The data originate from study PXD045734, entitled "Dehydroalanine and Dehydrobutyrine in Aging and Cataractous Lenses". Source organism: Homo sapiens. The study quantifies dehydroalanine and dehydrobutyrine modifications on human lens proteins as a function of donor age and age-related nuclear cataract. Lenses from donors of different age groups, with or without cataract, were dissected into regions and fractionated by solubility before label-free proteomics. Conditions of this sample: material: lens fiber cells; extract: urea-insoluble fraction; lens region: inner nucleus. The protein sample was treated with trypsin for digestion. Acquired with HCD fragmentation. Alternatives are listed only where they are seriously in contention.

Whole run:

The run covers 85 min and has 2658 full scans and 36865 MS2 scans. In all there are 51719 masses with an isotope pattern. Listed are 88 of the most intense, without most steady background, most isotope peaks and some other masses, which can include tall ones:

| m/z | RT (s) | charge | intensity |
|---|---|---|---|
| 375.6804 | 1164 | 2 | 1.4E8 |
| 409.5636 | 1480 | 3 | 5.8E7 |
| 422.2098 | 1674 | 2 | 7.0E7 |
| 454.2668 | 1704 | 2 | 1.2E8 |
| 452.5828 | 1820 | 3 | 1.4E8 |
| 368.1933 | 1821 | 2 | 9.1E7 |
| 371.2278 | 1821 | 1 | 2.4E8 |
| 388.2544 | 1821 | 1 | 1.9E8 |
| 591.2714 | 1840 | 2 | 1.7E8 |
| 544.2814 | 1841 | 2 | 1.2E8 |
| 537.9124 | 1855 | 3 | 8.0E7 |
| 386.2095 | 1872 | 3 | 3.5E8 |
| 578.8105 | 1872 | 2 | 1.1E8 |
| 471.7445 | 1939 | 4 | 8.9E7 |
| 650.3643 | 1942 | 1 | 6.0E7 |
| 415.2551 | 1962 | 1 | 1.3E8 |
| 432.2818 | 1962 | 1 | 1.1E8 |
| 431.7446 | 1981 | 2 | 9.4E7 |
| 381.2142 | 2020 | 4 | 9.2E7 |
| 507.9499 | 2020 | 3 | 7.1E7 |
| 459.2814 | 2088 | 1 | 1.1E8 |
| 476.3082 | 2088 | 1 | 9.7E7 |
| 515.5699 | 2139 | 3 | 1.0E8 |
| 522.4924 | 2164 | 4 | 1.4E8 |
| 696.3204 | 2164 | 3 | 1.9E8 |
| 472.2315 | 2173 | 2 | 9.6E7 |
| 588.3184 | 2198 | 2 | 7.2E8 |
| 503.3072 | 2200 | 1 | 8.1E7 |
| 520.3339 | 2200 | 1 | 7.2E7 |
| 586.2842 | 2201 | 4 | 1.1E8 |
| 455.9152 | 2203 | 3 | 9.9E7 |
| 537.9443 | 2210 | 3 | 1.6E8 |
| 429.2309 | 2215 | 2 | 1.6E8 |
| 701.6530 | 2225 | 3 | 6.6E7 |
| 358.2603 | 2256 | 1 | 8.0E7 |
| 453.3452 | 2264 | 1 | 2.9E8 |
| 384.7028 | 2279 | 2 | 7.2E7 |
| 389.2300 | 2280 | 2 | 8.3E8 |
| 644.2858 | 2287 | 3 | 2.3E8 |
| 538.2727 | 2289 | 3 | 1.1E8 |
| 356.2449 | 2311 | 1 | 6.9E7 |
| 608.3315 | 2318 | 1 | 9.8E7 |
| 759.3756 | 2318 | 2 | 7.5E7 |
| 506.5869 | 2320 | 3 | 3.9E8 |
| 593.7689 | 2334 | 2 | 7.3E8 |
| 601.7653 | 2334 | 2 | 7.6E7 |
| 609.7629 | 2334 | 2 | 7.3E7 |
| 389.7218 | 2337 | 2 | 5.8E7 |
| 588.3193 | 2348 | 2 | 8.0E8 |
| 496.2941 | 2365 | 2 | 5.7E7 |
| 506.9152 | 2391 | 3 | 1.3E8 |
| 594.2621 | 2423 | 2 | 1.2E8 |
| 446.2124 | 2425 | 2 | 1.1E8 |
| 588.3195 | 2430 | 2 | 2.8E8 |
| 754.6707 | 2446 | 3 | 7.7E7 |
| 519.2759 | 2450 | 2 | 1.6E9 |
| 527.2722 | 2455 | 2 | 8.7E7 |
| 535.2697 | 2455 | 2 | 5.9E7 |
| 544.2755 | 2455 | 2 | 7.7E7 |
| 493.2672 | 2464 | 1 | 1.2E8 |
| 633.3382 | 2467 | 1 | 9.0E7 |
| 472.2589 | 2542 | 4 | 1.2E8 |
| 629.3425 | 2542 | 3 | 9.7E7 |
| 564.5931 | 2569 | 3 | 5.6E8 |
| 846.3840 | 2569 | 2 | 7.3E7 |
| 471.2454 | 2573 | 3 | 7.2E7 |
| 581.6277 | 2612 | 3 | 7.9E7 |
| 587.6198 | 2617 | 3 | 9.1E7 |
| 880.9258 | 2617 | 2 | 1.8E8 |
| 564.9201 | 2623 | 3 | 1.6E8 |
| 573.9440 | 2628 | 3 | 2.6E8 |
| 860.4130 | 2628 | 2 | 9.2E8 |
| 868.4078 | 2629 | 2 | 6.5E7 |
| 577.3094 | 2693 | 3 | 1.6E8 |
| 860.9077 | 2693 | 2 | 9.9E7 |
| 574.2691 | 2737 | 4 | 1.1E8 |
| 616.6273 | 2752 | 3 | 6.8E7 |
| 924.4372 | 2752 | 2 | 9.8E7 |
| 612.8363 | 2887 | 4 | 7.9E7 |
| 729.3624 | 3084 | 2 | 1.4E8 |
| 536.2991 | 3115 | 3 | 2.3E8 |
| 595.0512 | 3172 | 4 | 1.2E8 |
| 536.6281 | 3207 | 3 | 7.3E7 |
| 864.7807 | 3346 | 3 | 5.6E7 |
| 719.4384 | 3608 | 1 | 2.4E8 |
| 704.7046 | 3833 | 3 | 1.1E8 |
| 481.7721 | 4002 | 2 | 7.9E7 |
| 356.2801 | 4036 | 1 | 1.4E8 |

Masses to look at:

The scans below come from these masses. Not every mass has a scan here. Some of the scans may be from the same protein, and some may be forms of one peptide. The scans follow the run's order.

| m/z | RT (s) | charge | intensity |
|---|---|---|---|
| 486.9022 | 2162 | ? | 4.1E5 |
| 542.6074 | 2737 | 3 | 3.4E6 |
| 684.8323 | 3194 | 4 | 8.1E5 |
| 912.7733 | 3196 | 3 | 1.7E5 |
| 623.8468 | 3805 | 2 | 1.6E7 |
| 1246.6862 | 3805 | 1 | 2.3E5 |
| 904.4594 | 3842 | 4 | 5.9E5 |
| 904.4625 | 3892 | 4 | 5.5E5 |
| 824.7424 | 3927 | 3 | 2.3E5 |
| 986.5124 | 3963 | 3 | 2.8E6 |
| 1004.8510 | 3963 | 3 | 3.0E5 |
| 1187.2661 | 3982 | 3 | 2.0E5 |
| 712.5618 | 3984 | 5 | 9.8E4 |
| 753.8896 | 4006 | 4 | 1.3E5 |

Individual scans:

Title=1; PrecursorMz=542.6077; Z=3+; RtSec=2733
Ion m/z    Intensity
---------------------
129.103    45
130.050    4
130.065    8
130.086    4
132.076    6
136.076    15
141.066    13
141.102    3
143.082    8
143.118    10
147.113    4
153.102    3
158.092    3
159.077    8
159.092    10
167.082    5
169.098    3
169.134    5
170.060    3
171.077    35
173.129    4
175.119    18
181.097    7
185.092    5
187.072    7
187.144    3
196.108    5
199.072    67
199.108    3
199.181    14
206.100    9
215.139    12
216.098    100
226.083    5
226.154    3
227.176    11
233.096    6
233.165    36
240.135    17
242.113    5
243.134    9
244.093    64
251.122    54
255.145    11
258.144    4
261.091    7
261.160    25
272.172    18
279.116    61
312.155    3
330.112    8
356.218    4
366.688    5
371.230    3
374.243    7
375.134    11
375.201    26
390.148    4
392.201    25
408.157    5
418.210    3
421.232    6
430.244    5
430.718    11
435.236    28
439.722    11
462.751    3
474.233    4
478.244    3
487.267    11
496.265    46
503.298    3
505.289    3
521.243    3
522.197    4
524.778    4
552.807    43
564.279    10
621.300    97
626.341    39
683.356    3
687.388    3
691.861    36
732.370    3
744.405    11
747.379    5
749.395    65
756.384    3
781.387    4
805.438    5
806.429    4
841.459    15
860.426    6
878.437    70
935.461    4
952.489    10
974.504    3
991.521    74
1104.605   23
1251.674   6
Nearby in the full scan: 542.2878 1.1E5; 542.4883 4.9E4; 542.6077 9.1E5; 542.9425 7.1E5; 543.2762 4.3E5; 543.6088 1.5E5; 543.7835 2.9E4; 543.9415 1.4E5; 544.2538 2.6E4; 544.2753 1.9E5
Fragment ions: 175.119 y1 +R, 272.172 y2 +P, 435.236 y3 +Y, 564.279 y4 +E, 621.300 y5 +G, 749.395 y6 +K, 375.201 y6^2+, 878.437 y7 +E, 439.722 y7^2+, 991.521 y8 +L, 496.265 y8^2+, 1104.605 y9 +I, 552.807 y9^2+, 1251.674 y10 +F, 626.341 y10^2+, 691.861 y11^2+ +M, 756.384 y12^2+ +E, 244.093 b2 +[Carbamidomethyl]-GE, 375.134 b3 +M, 522.197 b4 +F, 158.092 y1-NH3, 255.145 y2-NH3, 418.210 y3-NH3, 732.370 y6-NH3, 366.688 y6-NH3^2+, 860.426 y7-H2O, 430.718 y7-H2O^2+, 974.504 y8-NH3, 747.379 y12-H2O^2+, 226.083 b2-H2O, 216.098 a2, 159.077 int. GE-CO, 187.072 int. GE, 199.181 int. IL-CO, 215.139 int. LE-CO, 227.176 int. IL, 233.096 int. EM-CO, 233.165 int. FI-CO, 240.135 int. EK-H2O, 243.134 int. LE, 251.122 int. MF-CO, 258.144 int. EK, 261.091 int. EM, 261.160 int. FI, 279.116 int. MF, 356.218 int. ILE, 371.230 int. LEK, 374.243 int. FIL, 390.148 int. EMF-H2O, 392.201 int. MFI, 408.157 int. EMF, 505.289 int. MFIL, 521.243 int. EMFI, 136.076 imm. Y
Top candidate: [Carbamidomethyl]-GEMFILEKGEYPR
Assignment confidence: likely, 70%
Alternatives: GE[Carbamidomethyl]MFILEKGEYPR - unlikely, 10%
Localization is not certain.
Protein: Beta-crystallin B1 (CRYBB1, P53674)

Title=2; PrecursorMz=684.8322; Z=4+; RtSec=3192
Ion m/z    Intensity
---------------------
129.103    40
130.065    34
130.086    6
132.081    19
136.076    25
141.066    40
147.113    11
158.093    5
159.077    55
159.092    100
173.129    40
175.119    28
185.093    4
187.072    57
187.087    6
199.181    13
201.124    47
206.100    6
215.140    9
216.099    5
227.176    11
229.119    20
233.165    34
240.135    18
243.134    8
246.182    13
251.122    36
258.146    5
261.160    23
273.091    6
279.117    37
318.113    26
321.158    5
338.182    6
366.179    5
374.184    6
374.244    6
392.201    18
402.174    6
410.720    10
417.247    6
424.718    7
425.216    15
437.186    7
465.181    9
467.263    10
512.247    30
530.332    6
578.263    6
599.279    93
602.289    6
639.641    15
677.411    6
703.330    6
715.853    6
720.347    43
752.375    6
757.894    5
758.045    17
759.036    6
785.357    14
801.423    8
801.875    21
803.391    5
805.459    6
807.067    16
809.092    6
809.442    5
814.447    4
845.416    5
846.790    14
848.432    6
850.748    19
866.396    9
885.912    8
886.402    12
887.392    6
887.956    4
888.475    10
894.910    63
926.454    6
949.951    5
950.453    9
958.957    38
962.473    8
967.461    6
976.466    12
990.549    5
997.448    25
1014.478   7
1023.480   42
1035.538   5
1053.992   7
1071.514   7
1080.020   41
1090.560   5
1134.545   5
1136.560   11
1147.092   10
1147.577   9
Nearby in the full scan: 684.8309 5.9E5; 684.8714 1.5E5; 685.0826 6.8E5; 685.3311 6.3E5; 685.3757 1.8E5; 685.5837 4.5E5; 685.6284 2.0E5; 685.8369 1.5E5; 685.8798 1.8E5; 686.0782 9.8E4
Fragment ions: 175.119 y1 +R, 338.182 y2 +Y, 425.216 y3 +S, 512.247 y4 +S, 599.279 y5 +S, 785.357 y6 +W, 886.402 y7 +T, 720.347 y11^2+, 801.875 y12^2+ +Y, 866.396 y13^2+ +E, 894.910 y14^2+ +G, 958.957 y15^2+ +K, 639.641 y15^3+, 1023.480 y16^2+ +E, 1080.020 y17^2+ +L, 1136.560 y18^2+ +I, 758.045 y18^3+, 807.067 y19^3+ +F, 850.748 y20^3+ +M, 187.072 b2 +GE, 318.113 b3 +M, 465.181 b4 +F, 578.263 b5 +I, 1134.545 b10, 976.466 b16^2+, 158.093 y1-NH3, 321.158 y2-NH3, 885.912 y14-H2O^2+, 949.951 y15-H2O^2+, 1014.478 y16-H2O^2+, 1071.514 y17-NH3^2+, 967.461 b16-H2O^2+, 159.077 a2, 437.186 a4, 199.181 int. IL-CO, 215.140 int. LE-CO, 216.099 int. NT, 227.176 int. IL, 233.165 int. FI-CO, 240.135 int. EK-H2O, 243.134 int. LE, 251.122 int. MF-CO, 258.146 int. EK, 261.160 int. FI, 279.117 int. MF, 374.244 int. FIL, 392.201 int. MFI, 136.076 imm. Y, 159.092 imm. W, 950.453 y15-H2O^2+ 13C
Top candidate: GEMFILEKGEYPRWNTWSSSYR
Assignment confidence: confident, 99%
Protein: Beta-crystallin B1 (CRYBB1, P53674)

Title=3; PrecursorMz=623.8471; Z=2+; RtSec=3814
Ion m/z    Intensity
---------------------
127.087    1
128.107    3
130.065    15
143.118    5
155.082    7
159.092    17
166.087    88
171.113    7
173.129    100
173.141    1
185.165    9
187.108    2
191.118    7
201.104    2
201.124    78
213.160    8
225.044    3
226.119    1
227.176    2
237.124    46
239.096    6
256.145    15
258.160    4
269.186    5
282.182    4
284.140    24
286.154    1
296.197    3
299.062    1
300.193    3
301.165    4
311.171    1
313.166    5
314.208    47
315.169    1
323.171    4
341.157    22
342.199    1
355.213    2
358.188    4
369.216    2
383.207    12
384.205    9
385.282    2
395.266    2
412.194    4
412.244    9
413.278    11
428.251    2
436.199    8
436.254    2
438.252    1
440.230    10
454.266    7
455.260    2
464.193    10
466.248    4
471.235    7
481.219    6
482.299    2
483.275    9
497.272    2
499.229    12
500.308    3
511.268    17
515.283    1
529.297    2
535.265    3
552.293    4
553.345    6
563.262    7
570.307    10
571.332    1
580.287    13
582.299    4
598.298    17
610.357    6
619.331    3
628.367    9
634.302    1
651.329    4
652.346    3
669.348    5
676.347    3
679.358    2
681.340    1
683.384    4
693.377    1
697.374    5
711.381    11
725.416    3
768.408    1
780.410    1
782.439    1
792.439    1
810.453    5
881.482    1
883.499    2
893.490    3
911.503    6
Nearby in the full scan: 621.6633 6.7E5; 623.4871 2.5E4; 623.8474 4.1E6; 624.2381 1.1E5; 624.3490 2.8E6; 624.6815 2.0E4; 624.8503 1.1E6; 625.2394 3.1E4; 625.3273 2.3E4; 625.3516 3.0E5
Fragment ions: 166.087 y1 +F, 237.124 y2 +A, 619.331 y5 +PWV, 676.347 y6 +G, 201.124 b2 +SI, 314.208 b3 +I, 413.278 b4 +V, 500.308 b5 +S, 628.367 b7 +AG, 725.416 b8 +P, 911.503 b9 +W, 296.197 b3-H2O, 395.266 b4-H2O, 482.299 b5-H2O, 610.357 b7-H2O, 893.490 b9-H2O, 173.129 a2, 385.282 a4, 883.499 a9, 127.087 int. GP-CO, 143.118 int. VA-CO, 155.082 int. GP, 171.113 int. VA, 185.165 int. IV-CO, 187.108 int. VS, 213.160 int. IV, 226.119 int. AGP, 227.176 int. II, 256.145 int. PW-CO, 258.160 int. WV-CO, 282.182 int. IVS-H2O, 284.140 int. PW, 286.154 int. WV, 300.193 int. IVS, 315.169 int. VSAG, 383.207 int. PWV, 440.230 int. GPWV, 159.092 imm. W
Top candidate: SIIVSAGPWVAF
Assignment confidence: confident, 99%
Protein: Beta-crystallin B1 (CRYBB1, P53674)

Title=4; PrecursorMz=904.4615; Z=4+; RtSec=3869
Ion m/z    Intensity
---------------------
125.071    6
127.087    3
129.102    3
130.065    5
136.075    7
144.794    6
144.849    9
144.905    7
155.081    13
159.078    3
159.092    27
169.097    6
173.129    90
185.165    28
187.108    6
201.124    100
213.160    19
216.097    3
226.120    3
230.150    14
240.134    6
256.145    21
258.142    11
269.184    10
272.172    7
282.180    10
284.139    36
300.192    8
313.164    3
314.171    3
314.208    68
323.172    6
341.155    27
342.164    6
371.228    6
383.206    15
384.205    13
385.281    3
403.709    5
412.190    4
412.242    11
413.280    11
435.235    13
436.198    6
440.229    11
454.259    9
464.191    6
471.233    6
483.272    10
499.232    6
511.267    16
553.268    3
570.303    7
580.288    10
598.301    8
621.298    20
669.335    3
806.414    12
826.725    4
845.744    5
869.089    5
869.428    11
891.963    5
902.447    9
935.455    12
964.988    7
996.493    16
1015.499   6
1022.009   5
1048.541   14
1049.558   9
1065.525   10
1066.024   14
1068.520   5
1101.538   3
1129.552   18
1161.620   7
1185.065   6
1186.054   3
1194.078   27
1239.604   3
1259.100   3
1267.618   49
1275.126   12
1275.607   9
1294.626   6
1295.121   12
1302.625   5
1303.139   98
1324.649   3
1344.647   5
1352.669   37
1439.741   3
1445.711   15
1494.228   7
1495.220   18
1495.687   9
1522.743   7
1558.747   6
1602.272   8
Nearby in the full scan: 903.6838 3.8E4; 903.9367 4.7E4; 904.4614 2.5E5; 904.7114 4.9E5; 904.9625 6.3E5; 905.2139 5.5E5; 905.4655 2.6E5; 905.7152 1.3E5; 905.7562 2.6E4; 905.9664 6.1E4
Relative to scan 3, the neutral mass is about 2368.14 Da heavier. The peaks in common include that scan's b2, b3 and b4.
Fragment ions: 272.172 y2 +PR, 435.235 y3 +Y, 621.298 y5 +GE, 806.414 y6 +K[Carbamidomethyl], 403.709 y6^2+, 935.455 y7 +E, 1048.541 y8 +L, 1161.620 y9 +I, 1439.741 y11 +MF, 964.988 y15^2+, 1022.009 y16^2+ +N, 1065.525 y17^2+ +S, 1129.552 y18^2+ +Q, 1194.078 y19^2+ +E, 1267.618 y20^2+ +F, 1303.139 y21^2+ +A, 869.089 y21^3+, 1352.669 y22^2+ +V, 1445.711 y23^2+ +W, 1494.228 y24^2+ +P, 996.493 y24^3+, 1522.743 y25^2+ +G, 1015.499 y25^3+, 201.124 b2 +SI, 314.208 b3 +I, 413.280 b4 +V, 1185.065 y19-H2O^2+, 1259.100 y20-NH3^2+, 1294.626 y21-NH3^2+, 1275.126 b23-H2O^2+, 173.129 a2, 385.281 a4, 127.087 int. GP-CO, 155.081 int. GP, 159.078 int. SA, 169.097 int. VS-H2O, 185.165 int. IV-CO, 187.108 int. VS, 213.160 int. IV, 216.097 int. QS, 226.120 int. AGP, 256.145 int. PW-CO, 282.180 int. IVS-H2O, 284.139 int. PW, 300.192 int. IVS, 371.228 int. IVSA, 383.206 int. PWV, 440.229 int. GPWV, 136.075 imm. Y, 159.092 imm. W, 869.428 y21^3+ 13C, 1066.024 y17^2+ 13C, 1295.121 y21-NH3^2+ 13C
Top candidate: SIIVSAGPWVAFEQSNFRGEMFILEK[Carbamidomethyl]GEYPR
Assignment confidence: likely, 70%
Protein: Beta-crystallin B1 (CRYBB1, P53674), if the peptide is right

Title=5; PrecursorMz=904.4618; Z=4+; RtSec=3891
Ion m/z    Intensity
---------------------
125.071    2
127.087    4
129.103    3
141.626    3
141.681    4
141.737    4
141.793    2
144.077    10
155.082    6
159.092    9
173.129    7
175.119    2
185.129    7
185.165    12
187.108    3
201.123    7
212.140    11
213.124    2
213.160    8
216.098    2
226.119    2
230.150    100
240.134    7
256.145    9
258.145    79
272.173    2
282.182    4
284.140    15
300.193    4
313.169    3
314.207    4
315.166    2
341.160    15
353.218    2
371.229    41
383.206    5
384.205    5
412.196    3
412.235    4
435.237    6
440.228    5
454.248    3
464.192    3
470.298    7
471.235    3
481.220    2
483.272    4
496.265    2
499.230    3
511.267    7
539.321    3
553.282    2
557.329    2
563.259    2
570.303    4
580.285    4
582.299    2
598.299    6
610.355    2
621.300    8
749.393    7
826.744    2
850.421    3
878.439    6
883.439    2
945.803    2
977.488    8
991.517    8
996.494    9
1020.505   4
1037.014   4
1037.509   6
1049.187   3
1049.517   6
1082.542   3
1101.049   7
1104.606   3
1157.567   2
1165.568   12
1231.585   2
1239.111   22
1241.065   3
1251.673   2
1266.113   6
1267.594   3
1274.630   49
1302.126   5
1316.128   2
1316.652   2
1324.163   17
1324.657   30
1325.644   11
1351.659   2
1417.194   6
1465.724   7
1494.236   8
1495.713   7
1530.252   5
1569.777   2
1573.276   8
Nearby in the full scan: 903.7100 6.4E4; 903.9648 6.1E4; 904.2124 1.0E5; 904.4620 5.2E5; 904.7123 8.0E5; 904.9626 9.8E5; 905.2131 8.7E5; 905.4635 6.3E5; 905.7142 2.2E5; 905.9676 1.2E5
Fragment ions: none made
Top candidate: no reliable match

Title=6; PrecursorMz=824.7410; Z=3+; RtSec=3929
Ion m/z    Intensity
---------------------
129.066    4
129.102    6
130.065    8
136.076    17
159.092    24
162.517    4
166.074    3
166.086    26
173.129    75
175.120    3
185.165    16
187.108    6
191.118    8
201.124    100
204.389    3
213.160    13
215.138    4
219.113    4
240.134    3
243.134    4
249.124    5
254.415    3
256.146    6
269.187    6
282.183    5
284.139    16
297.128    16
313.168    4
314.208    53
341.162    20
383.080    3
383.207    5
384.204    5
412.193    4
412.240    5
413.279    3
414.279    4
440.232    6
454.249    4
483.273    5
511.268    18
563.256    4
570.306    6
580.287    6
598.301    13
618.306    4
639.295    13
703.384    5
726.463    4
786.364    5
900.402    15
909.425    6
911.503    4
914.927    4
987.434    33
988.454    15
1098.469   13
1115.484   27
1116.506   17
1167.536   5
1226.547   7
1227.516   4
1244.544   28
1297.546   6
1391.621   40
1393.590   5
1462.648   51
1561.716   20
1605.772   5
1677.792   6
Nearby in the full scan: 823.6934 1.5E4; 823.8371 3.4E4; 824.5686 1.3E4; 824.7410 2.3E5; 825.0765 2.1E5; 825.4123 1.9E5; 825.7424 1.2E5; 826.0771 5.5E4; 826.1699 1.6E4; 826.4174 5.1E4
Compared with scan 3, this peptide measures about 1225.52 Da heavier. Shared peaks include that scan's b2, b3, b4, b9 and y1. Shifted by that mass: scan 3's y2 to 1462.648 (y12 here).
Fragment ions: 166.086 y1 +F, 297.128 y2 +M, 639.295 y5 +RGE, 786.364 y6 +F, 900.402 y7 +N, 987.434 y8 +S, 1244.544 y10 +EQ, 1391.621 y11 +F, 1462.648 y12 +A, 1561.716 y13 +V, 201.124 b2 +SI, 314.208 b3 +I, 413.279 b4 +V, 911.503 b9, 1098.469 y9-NH3, 1227.516 y10-NH3, 173.129 a2, 129.066 int. AG, 185.165 int. IV-CO, 187.108 int. VS, 191.118 int. AF-CO, 213.160 int. IV, 219.113 int. AF, 256.146 int. PW-CO, 284.139 int. PW, 341.162 int. GPW, 383.207 int. PWV, 440.232 int. GPWV, 454.249 int. PWVA, 159.092 imm. W
Top candidate: SIIVSAGPWVAFEQSNFRGEMF
Assignment confidence: confident, 99%
Protein: Beta-crystallin B1 (CRYBB1, P53674)

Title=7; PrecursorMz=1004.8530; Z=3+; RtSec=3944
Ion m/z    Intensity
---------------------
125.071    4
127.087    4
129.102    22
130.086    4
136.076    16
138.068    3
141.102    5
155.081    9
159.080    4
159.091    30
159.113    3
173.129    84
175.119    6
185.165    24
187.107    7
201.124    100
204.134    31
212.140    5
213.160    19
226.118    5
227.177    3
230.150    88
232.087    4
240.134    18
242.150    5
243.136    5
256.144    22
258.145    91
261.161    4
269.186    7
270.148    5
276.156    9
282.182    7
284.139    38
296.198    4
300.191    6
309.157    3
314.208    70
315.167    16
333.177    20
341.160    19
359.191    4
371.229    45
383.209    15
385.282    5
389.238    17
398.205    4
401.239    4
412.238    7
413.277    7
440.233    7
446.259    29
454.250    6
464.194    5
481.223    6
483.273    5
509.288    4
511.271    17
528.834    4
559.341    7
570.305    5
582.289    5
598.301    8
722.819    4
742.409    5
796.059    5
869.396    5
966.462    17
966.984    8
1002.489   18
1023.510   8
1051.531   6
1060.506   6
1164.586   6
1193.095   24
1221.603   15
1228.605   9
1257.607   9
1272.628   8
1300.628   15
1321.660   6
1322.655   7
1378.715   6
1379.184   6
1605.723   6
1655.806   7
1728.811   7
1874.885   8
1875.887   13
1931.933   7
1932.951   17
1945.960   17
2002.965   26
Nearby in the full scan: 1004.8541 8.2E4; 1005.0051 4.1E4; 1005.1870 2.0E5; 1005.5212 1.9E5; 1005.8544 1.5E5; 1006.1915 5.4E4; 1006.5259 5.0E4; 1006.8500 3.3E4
Compared with scan 6, the neutral mass is about 540.34 Da heavier. The peaks in common include that scan's b2, b3 and b4. Moved by the same mass: scan 6's y11 to 1931.933 (y15 here), y12 to 2002.965 (y16 here).
Fragment ions: 204.134 y1 +K[Carbamidomethyl], 333.177 y2 +E, 446.259 y3 +L, 559.341 y4 +I, 1023.510 y8, 1655.806 y13, 1931.933 y15 +FE, 966.462 y15^2+, 2002.965 y16 +A, 1051.531 y17^2+ +V, 1193.095 y19^2+ +PW, 1221.603 y20^2+ +G, 1300.628 y22^2+ +SA, 201.124 b2 +SI, 314.208 b3 +I, 413.277 b4 +V, 187.107 y1-NH3, 315.167 y2-H2O, 296.198 b3-H2O, 173.129 a2, 385.282 a4, 226.118 int. AGP, 240.134 int. VSA-H2O, 258.145 int. VSA, 282.182 int. IVS-H2O, 300.191 int. IVS, 341.160 int. GPW, 371.229 int. IVSA, 383.209 int. PWV, 440.233 int. GPWV, 159.091 imm. W
Top candidate: SIIVSAGPWVAFEQSNFRGEMFILEK[Carbamidomethyl]
Assignment confidence: possible, 55%
Alternatives: SIIVSAGPWVAFEQSNFRGEMFILE[Carbamidomethyl]K - unlikely, 15%
Localization is not certain.
Protein: Beta-crystallin B1 (CRYBB1, P53674), if the peptide is right

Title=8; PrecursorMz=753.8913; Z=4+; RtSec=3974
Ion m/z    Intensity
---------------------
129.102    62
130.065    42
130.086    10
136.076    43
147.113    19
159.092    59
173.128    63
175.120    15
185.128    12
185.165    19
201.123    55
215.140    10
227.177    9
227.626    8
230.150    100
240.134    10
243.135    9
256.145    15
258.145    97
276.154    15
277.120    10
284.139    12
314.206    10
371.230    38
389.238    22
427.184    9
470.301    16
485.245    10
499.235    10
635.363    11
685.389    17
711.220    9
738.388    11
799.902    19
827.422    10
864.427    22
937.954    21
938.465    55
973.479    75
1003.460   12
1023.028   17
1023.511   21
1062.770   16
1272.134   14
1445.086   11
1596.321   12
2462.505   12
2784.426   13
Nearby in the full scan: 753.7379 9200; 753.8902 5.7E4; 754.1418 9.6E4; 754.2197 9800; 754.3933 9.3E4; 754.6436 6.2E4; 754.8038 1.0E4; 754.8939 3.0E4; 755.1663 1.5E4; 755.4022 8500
Fragment ions: none made
Top candidate: no reliable match

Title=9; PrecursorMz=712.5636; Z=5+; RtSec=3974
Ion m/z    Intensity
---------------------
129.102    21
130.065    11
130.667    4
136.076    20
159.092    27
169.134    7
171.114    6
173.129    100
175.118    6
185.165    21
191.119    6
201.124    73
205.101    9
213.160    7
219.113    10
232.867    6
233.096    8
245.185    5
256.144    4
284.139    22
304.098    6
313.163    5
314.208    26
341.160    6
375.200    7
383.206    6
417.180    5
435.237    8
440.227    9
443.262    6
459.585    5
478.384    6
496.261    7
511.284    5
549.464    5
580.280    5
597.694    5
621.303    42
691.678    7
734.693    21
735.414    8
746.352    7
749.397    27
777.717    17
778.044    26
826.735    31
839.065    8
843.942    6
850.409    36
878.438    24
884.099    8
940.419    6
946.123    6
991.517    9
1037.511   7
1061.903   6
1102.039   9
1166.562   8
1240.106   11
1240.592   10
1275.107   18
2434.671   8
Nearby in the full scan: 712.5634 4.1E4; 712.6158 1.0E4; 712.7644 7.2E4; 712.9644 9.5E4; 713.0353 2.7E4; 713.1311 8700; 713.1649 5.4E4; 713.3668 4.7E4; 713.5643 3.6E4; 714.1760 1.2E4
Fragment ions: 175.118 y1 +R, 435.237 y3 +YP, 621.303 y5 +GE, 749.397 y6 +K, 375.200 y6^2+, 878.438 y7 +E, 991.517 y8 +L, 496.261 y8^2+, 1037.511 y17^2+, 734.693 y18^3+ +Q, 777.717 y19^3+ +E, 826.735 y20^3+ +F, 1275.107 y21^2+ +A, 850.409 y21^3+, 201.124 b2 +SI, 314.208 b3 +I, 173.129 a2, 171.114 int. VA, 185.165 int. IV-CO, 191.119 int. AF-CO, 213.160 int. IV, 219.113 int. AF, 256.144 int. PW-CO, 284.139 int. PW, 341.160 int. GPW, 383.206 int. PWV, 440.227 int. GPWV, 136.076 imm. Y, 159.092 imm. W
Top candidate: SIIVSAGPWVAFEQSN[Deamidated]FRGEMFILEKGEYPR
Assignment confidence: unlikely, 35%
Protein: Beta-crystallin B1 (CRYBB1, P53674), if the peptide is right

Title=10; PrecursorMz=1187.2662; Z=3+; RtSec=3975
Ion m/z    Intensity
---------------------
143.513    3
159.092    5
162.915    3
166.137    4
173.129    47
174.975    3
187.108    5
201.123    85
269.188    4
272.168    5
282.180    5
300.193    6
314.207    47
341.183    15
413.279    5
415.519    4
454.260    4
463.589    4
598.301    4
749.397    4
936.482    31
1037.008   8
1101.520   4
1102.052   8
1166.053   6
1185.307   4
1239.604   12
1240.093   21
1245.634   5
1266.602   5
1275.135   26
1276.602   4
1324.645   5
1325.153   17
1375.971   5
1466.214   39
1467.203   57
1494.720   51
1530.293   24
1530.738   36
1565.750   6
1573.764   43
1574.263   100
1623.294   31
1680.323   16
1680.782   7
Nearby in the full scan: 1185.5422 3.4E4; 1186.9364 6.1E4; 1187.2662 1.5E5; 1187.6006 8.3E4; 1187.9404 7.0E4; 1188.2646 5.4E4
Fragment ions: 272.168 y2 +PR, 749.397 y6, 936.482 y15^2+, 1101.520 y18^2+ +QSN[Deamidated], 1166.053 y19^2+ +E, 1239.604 y20^2+ +F, 1275.135 y21^2+ +A, 1324.645 y22^2+ +V, 1466.214 y24^2+ +PW, 1494.720 y25^2+ +G, 1573.764 y27^2+ +SA, 1623.294 y28^2+ +V, 201.123 b2 +SI, 314.207 b3 +I, 413.279 b4 +V, 1266.602 y21-NH3^2+, 173.129 a2, 187.108 int. VS, 282.180 int. IVS-H2O, 300.193 int. IVS, 159.092 imm. W, 1325.153 y22^2+ 13C, 1574.263 y27^2+ 13C
Top candidate: SIIVSAGPWVAFEQSN[Deamidated]FRGEMFILEKGEYPR isolated at M+1
Assignment confidence: possible, 60%
Alternatives: SIIVSAGPWVAFEQ[Deamidated]SNFRGEMFILEKGEYPR isolated at M+1 - unlikely, 25%
Protein: Beta-crystallin B1 (CRYBB1, P53674)

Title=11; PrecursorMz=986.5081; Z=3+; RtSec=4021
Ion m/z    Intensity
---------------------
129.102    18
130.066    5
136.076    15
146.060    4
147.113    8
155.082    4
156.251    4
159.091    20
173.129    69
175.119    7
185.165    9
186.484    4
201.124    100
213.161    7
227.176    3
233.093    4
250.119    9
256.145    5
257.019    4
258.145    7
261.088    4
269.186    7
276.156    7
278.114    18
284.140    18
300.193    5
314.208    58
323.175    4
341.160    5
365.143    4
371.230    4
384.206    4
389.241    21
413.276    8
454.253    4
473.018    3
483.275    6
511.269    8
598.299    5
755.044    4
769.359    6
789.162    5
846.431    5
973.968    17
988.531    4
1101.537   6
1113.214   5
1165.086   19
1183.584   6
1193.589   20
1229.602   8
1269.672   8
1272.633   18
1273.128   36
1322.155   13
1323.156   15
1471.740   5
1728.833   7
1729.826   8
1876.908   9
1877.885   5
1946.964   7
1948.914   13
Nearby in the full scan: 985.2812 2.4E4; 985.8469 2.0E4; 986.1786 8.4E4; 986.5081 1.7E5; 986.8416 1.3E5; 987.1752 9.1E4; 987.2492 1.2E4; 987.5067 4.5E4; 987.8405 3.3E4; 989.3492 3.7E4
Fragment ions: 147.113 y1 +K, 276.156 y2 +E, 389.241 y3 +L, 1269.672 y10, 1471.740 y12 +SN[Deamidated], 1728.833 y14 +EQ, 1946.964 y16 +AF, 973.968 y16^2+, 1165.086 y19^2+ +PWV, 1193.589 y20^2+ +G, 1272.633 y22^2+ +SA, 1322.155 y23^2+ +V, 201.124 b2 +SI, 314.208 b3 +I, 413.276 b4 +V, 129.102 y1-H2O, 258.145 y2-H2O, 130.066 y2-NH3^2+, 371.230 y3-H2O, 173.129 a2, 155.082 int. GP, 185.165 int. IV-CO, 213.161 int. IV, 227.176 int. II, 256.145 int. PW-CO, 284.140 int. PW, 300.193 int. IVS, 341.160 int. GPW, 159.091 imm. W, 1273.128 y22^2+ 13C, 1729.826 y14 13C
Top candidate: SIIVSAGPWVAFEQSN[Deamidated]FRGEMFILEK isolated at M+1
Assignment confidence: probable, 90%
Protein: Beta-crystallin B1 (CRYBB1, P53674)

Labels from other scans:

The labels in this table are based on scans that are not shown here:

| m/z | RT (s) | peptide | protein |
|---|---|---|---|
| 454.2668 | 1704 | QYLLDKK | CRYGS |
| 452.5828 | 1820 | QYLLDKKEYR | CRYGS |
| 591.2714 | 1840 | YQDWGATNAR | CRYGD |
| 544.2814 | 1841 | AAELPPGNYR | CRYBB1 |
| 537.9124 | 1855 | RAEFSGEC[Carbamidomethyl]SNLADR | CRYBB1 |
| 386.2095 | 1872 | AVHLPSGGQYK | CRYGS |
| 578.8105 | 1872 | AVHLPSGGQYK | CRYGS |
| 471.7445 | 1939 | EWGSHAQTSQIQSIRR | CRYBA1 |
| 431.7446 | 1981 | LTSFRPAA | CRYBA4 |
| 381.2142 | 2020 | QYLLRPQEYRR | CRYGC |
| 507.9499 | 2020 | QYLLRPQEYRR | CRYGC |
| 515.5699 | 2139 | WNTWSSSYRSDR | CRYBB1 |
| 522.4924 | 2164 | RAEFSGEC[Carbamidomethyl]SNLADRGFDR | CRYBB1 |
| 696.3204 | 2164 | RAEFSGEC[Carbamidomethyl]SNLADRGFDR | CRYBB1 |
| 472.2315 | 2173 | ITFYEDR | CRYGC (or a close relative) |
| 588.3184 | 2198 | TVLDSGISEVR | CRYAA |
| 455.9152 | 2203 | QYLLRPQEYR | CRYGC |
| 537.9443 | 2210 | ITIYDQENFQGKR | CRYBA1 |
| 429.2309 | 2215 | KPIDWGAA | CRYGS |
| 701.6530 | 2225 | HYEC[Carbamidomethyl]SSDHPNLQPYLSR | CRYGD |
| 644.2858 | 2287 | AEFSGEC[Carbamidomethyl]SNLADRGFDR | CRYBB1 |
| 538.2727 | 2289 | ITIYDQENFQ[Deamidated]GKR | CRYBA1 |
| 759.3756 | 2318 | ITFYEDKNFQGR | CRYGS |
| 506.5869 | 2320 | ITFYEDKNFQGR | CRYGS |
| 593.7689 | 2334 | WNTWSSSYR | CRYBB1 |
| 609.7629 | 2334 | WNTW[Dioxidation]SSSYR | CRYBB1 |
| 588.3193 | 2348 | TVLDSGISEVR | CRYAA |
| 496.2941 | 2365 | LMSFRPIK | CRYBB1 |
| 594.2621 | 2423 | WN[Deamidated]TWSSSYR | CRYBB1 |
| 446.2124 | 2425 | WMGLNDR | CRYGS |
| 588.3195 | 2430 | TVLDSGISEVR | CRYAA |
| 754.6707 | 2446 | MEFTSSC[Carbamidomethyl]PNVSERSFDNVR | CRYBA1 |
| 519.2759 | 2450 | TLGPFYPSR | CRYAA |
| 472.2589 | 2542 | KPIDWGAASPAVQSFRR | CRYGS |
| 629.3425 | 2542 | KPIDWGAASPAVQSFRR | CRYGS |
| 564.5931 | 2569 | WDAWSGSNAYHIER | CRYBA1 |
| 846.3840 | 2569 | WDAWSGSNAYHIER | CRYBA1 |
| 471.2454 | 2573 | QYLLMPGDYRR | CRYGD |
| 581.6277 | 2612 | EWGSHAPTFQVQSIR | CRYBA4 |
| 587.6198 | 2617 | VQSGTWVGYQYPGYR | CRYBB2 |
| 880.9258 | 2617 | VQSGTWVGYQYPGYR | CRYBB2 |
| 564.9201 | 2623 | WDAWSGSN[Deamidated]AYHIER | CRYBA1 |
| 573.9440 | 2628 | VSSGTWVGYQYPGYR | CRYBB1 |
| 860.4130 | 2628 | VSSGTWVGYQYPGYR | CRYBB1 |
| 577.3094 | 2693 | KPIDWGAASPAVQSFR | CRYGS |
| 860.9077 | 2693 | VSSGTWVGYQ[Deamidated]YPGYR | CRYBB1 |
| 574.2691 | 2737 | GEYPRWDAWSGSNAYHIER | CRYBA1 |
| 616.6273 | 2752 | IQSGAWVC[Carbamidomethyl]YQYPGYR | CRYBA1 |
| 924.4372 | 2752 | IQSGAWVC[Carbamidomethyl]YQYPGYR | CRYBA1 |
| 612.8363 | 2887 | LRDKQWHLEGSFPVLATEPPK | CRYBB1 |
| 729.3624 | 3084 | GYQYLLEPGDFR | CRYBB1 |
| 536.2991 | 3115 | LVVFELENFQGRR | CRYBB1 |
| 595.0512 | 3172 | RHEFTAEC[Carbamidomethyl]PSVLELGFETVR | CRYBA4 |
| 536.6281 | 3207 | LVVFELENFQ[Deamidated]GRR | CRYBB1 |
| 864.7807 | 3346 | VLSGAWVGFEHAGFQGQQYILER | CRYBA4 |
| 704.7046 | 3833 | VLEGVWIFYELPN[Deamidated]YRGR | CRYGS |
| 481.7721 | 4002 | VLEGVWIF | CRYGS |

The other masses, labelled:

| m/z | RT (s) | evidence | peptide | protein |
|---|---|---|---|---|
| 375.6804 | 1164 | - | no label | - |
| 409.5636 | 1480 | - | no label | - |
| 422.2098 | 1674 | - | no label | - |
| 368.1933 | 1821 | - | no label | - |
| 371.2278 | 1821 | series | probably a PEG-type polymer or detergent, in a series with steps of C2H4O | - |
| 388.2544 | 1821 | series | probably a PEG-type polymer or detergent, in a series with steps of C2H4O | - |
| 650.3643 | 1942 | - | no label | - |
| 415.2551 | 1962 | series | probably a PEG-type polymer or detergent, in a series with steps of C2H4O | - |
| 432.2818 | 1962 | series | probably a PEG-type polymer or detergent, in a series with steps of C2H4O | - |
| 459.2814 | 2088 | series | probably a PEG-type polymer or detergent, in a series with steps of C2H4O | - |
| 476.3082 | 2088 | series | probably a PEG-type polymer or detergent, in a series with steps of C2H4O | - |
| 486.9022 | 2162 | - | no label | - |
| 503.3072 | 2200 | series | probably a PEG-type polymer or detergent, in a series with steps of C2H4O | - |
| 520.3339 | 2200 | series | probably a PEG-type polymer or detergent, in a series with steps of C2H4O | - |
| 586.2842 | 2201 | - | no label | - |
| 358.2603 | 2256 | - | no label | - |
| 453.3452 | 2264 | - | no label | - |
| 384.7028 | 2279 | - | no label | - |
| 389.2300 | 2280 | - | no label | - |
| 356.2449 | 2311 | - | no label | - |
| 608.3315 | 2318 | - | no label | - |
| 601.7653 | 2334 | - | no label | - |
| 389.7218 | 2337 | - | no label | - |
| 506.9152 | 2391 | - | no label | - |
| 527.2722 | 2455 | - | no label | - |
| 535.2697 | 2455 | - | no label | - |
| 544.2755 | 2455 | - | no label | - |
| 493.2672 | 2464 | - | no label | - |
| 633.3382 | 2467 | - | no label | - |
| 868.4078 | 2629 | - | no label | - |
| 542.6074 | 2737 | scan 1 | [Carbamidomethyl]-GEMFILEKGEYPR (site uncertain) | CRYBB1 |
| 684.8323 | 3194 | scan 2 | GEMFILEKGEYPRWNTWSSSYR | CRYBB1 |
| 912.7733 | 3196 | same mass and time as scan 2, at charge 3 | GEMFILEKGEYPRWNTWSSSYR | CRYBB1 |
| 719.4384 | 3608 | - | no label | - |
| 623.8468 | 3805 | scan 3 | SIIVSAGPWVAF | CRYBB1 |
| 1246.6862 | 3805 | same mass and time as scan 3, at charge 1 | SIIVSAGPWVAF | CRYBB1 |
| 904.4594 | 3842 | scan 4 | SIIVSAGPWVAFEQSNFRGEMFILEK[Carbamidomethyl]GEYPR (uncertain) | CRYBB1, if the peptide is right |
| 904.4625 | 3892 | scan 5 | no label | - |
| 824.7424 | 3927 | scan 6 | SIIVSAGPWVAFEQSNFRGEMF | CRYBB1 |
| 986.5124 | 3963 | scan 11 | SIIVSAGPWVAFEQSN[Deamidated]FRGEMFILEK isolated at M+1 | CRYBB1 |
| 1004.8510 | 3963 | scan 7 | SIIVSAGPWVAFEQSNFRGEMFILEK[Carbamidomethyl] (uncertain) | CRYBB1, if the peptide is right |
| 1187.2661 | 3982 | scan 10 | SIIVSAGPWVAFEQSN[Deamidated]FRGEMFILEKGEYPR isolated at M+1 (uncertain) | CRYBB1 |
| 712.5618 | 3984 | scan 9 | SIIVSAGPWVAFEQSN[Deamidated]FRGEMFILEKGEYPR (only a guess) | CRYBB1, if the peptide is right |
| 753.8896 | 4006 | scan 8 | no label | - |
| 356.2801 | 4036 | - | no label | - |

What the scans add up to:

- Scans 1, 2, 3, 6, 10 and 11: 6 peptides of Beta-crystallin B1 (CRYBB1, P53674). These scans cover residues 93-132 of its 252 residues. Scans 4, 7 and 9 may belong here too.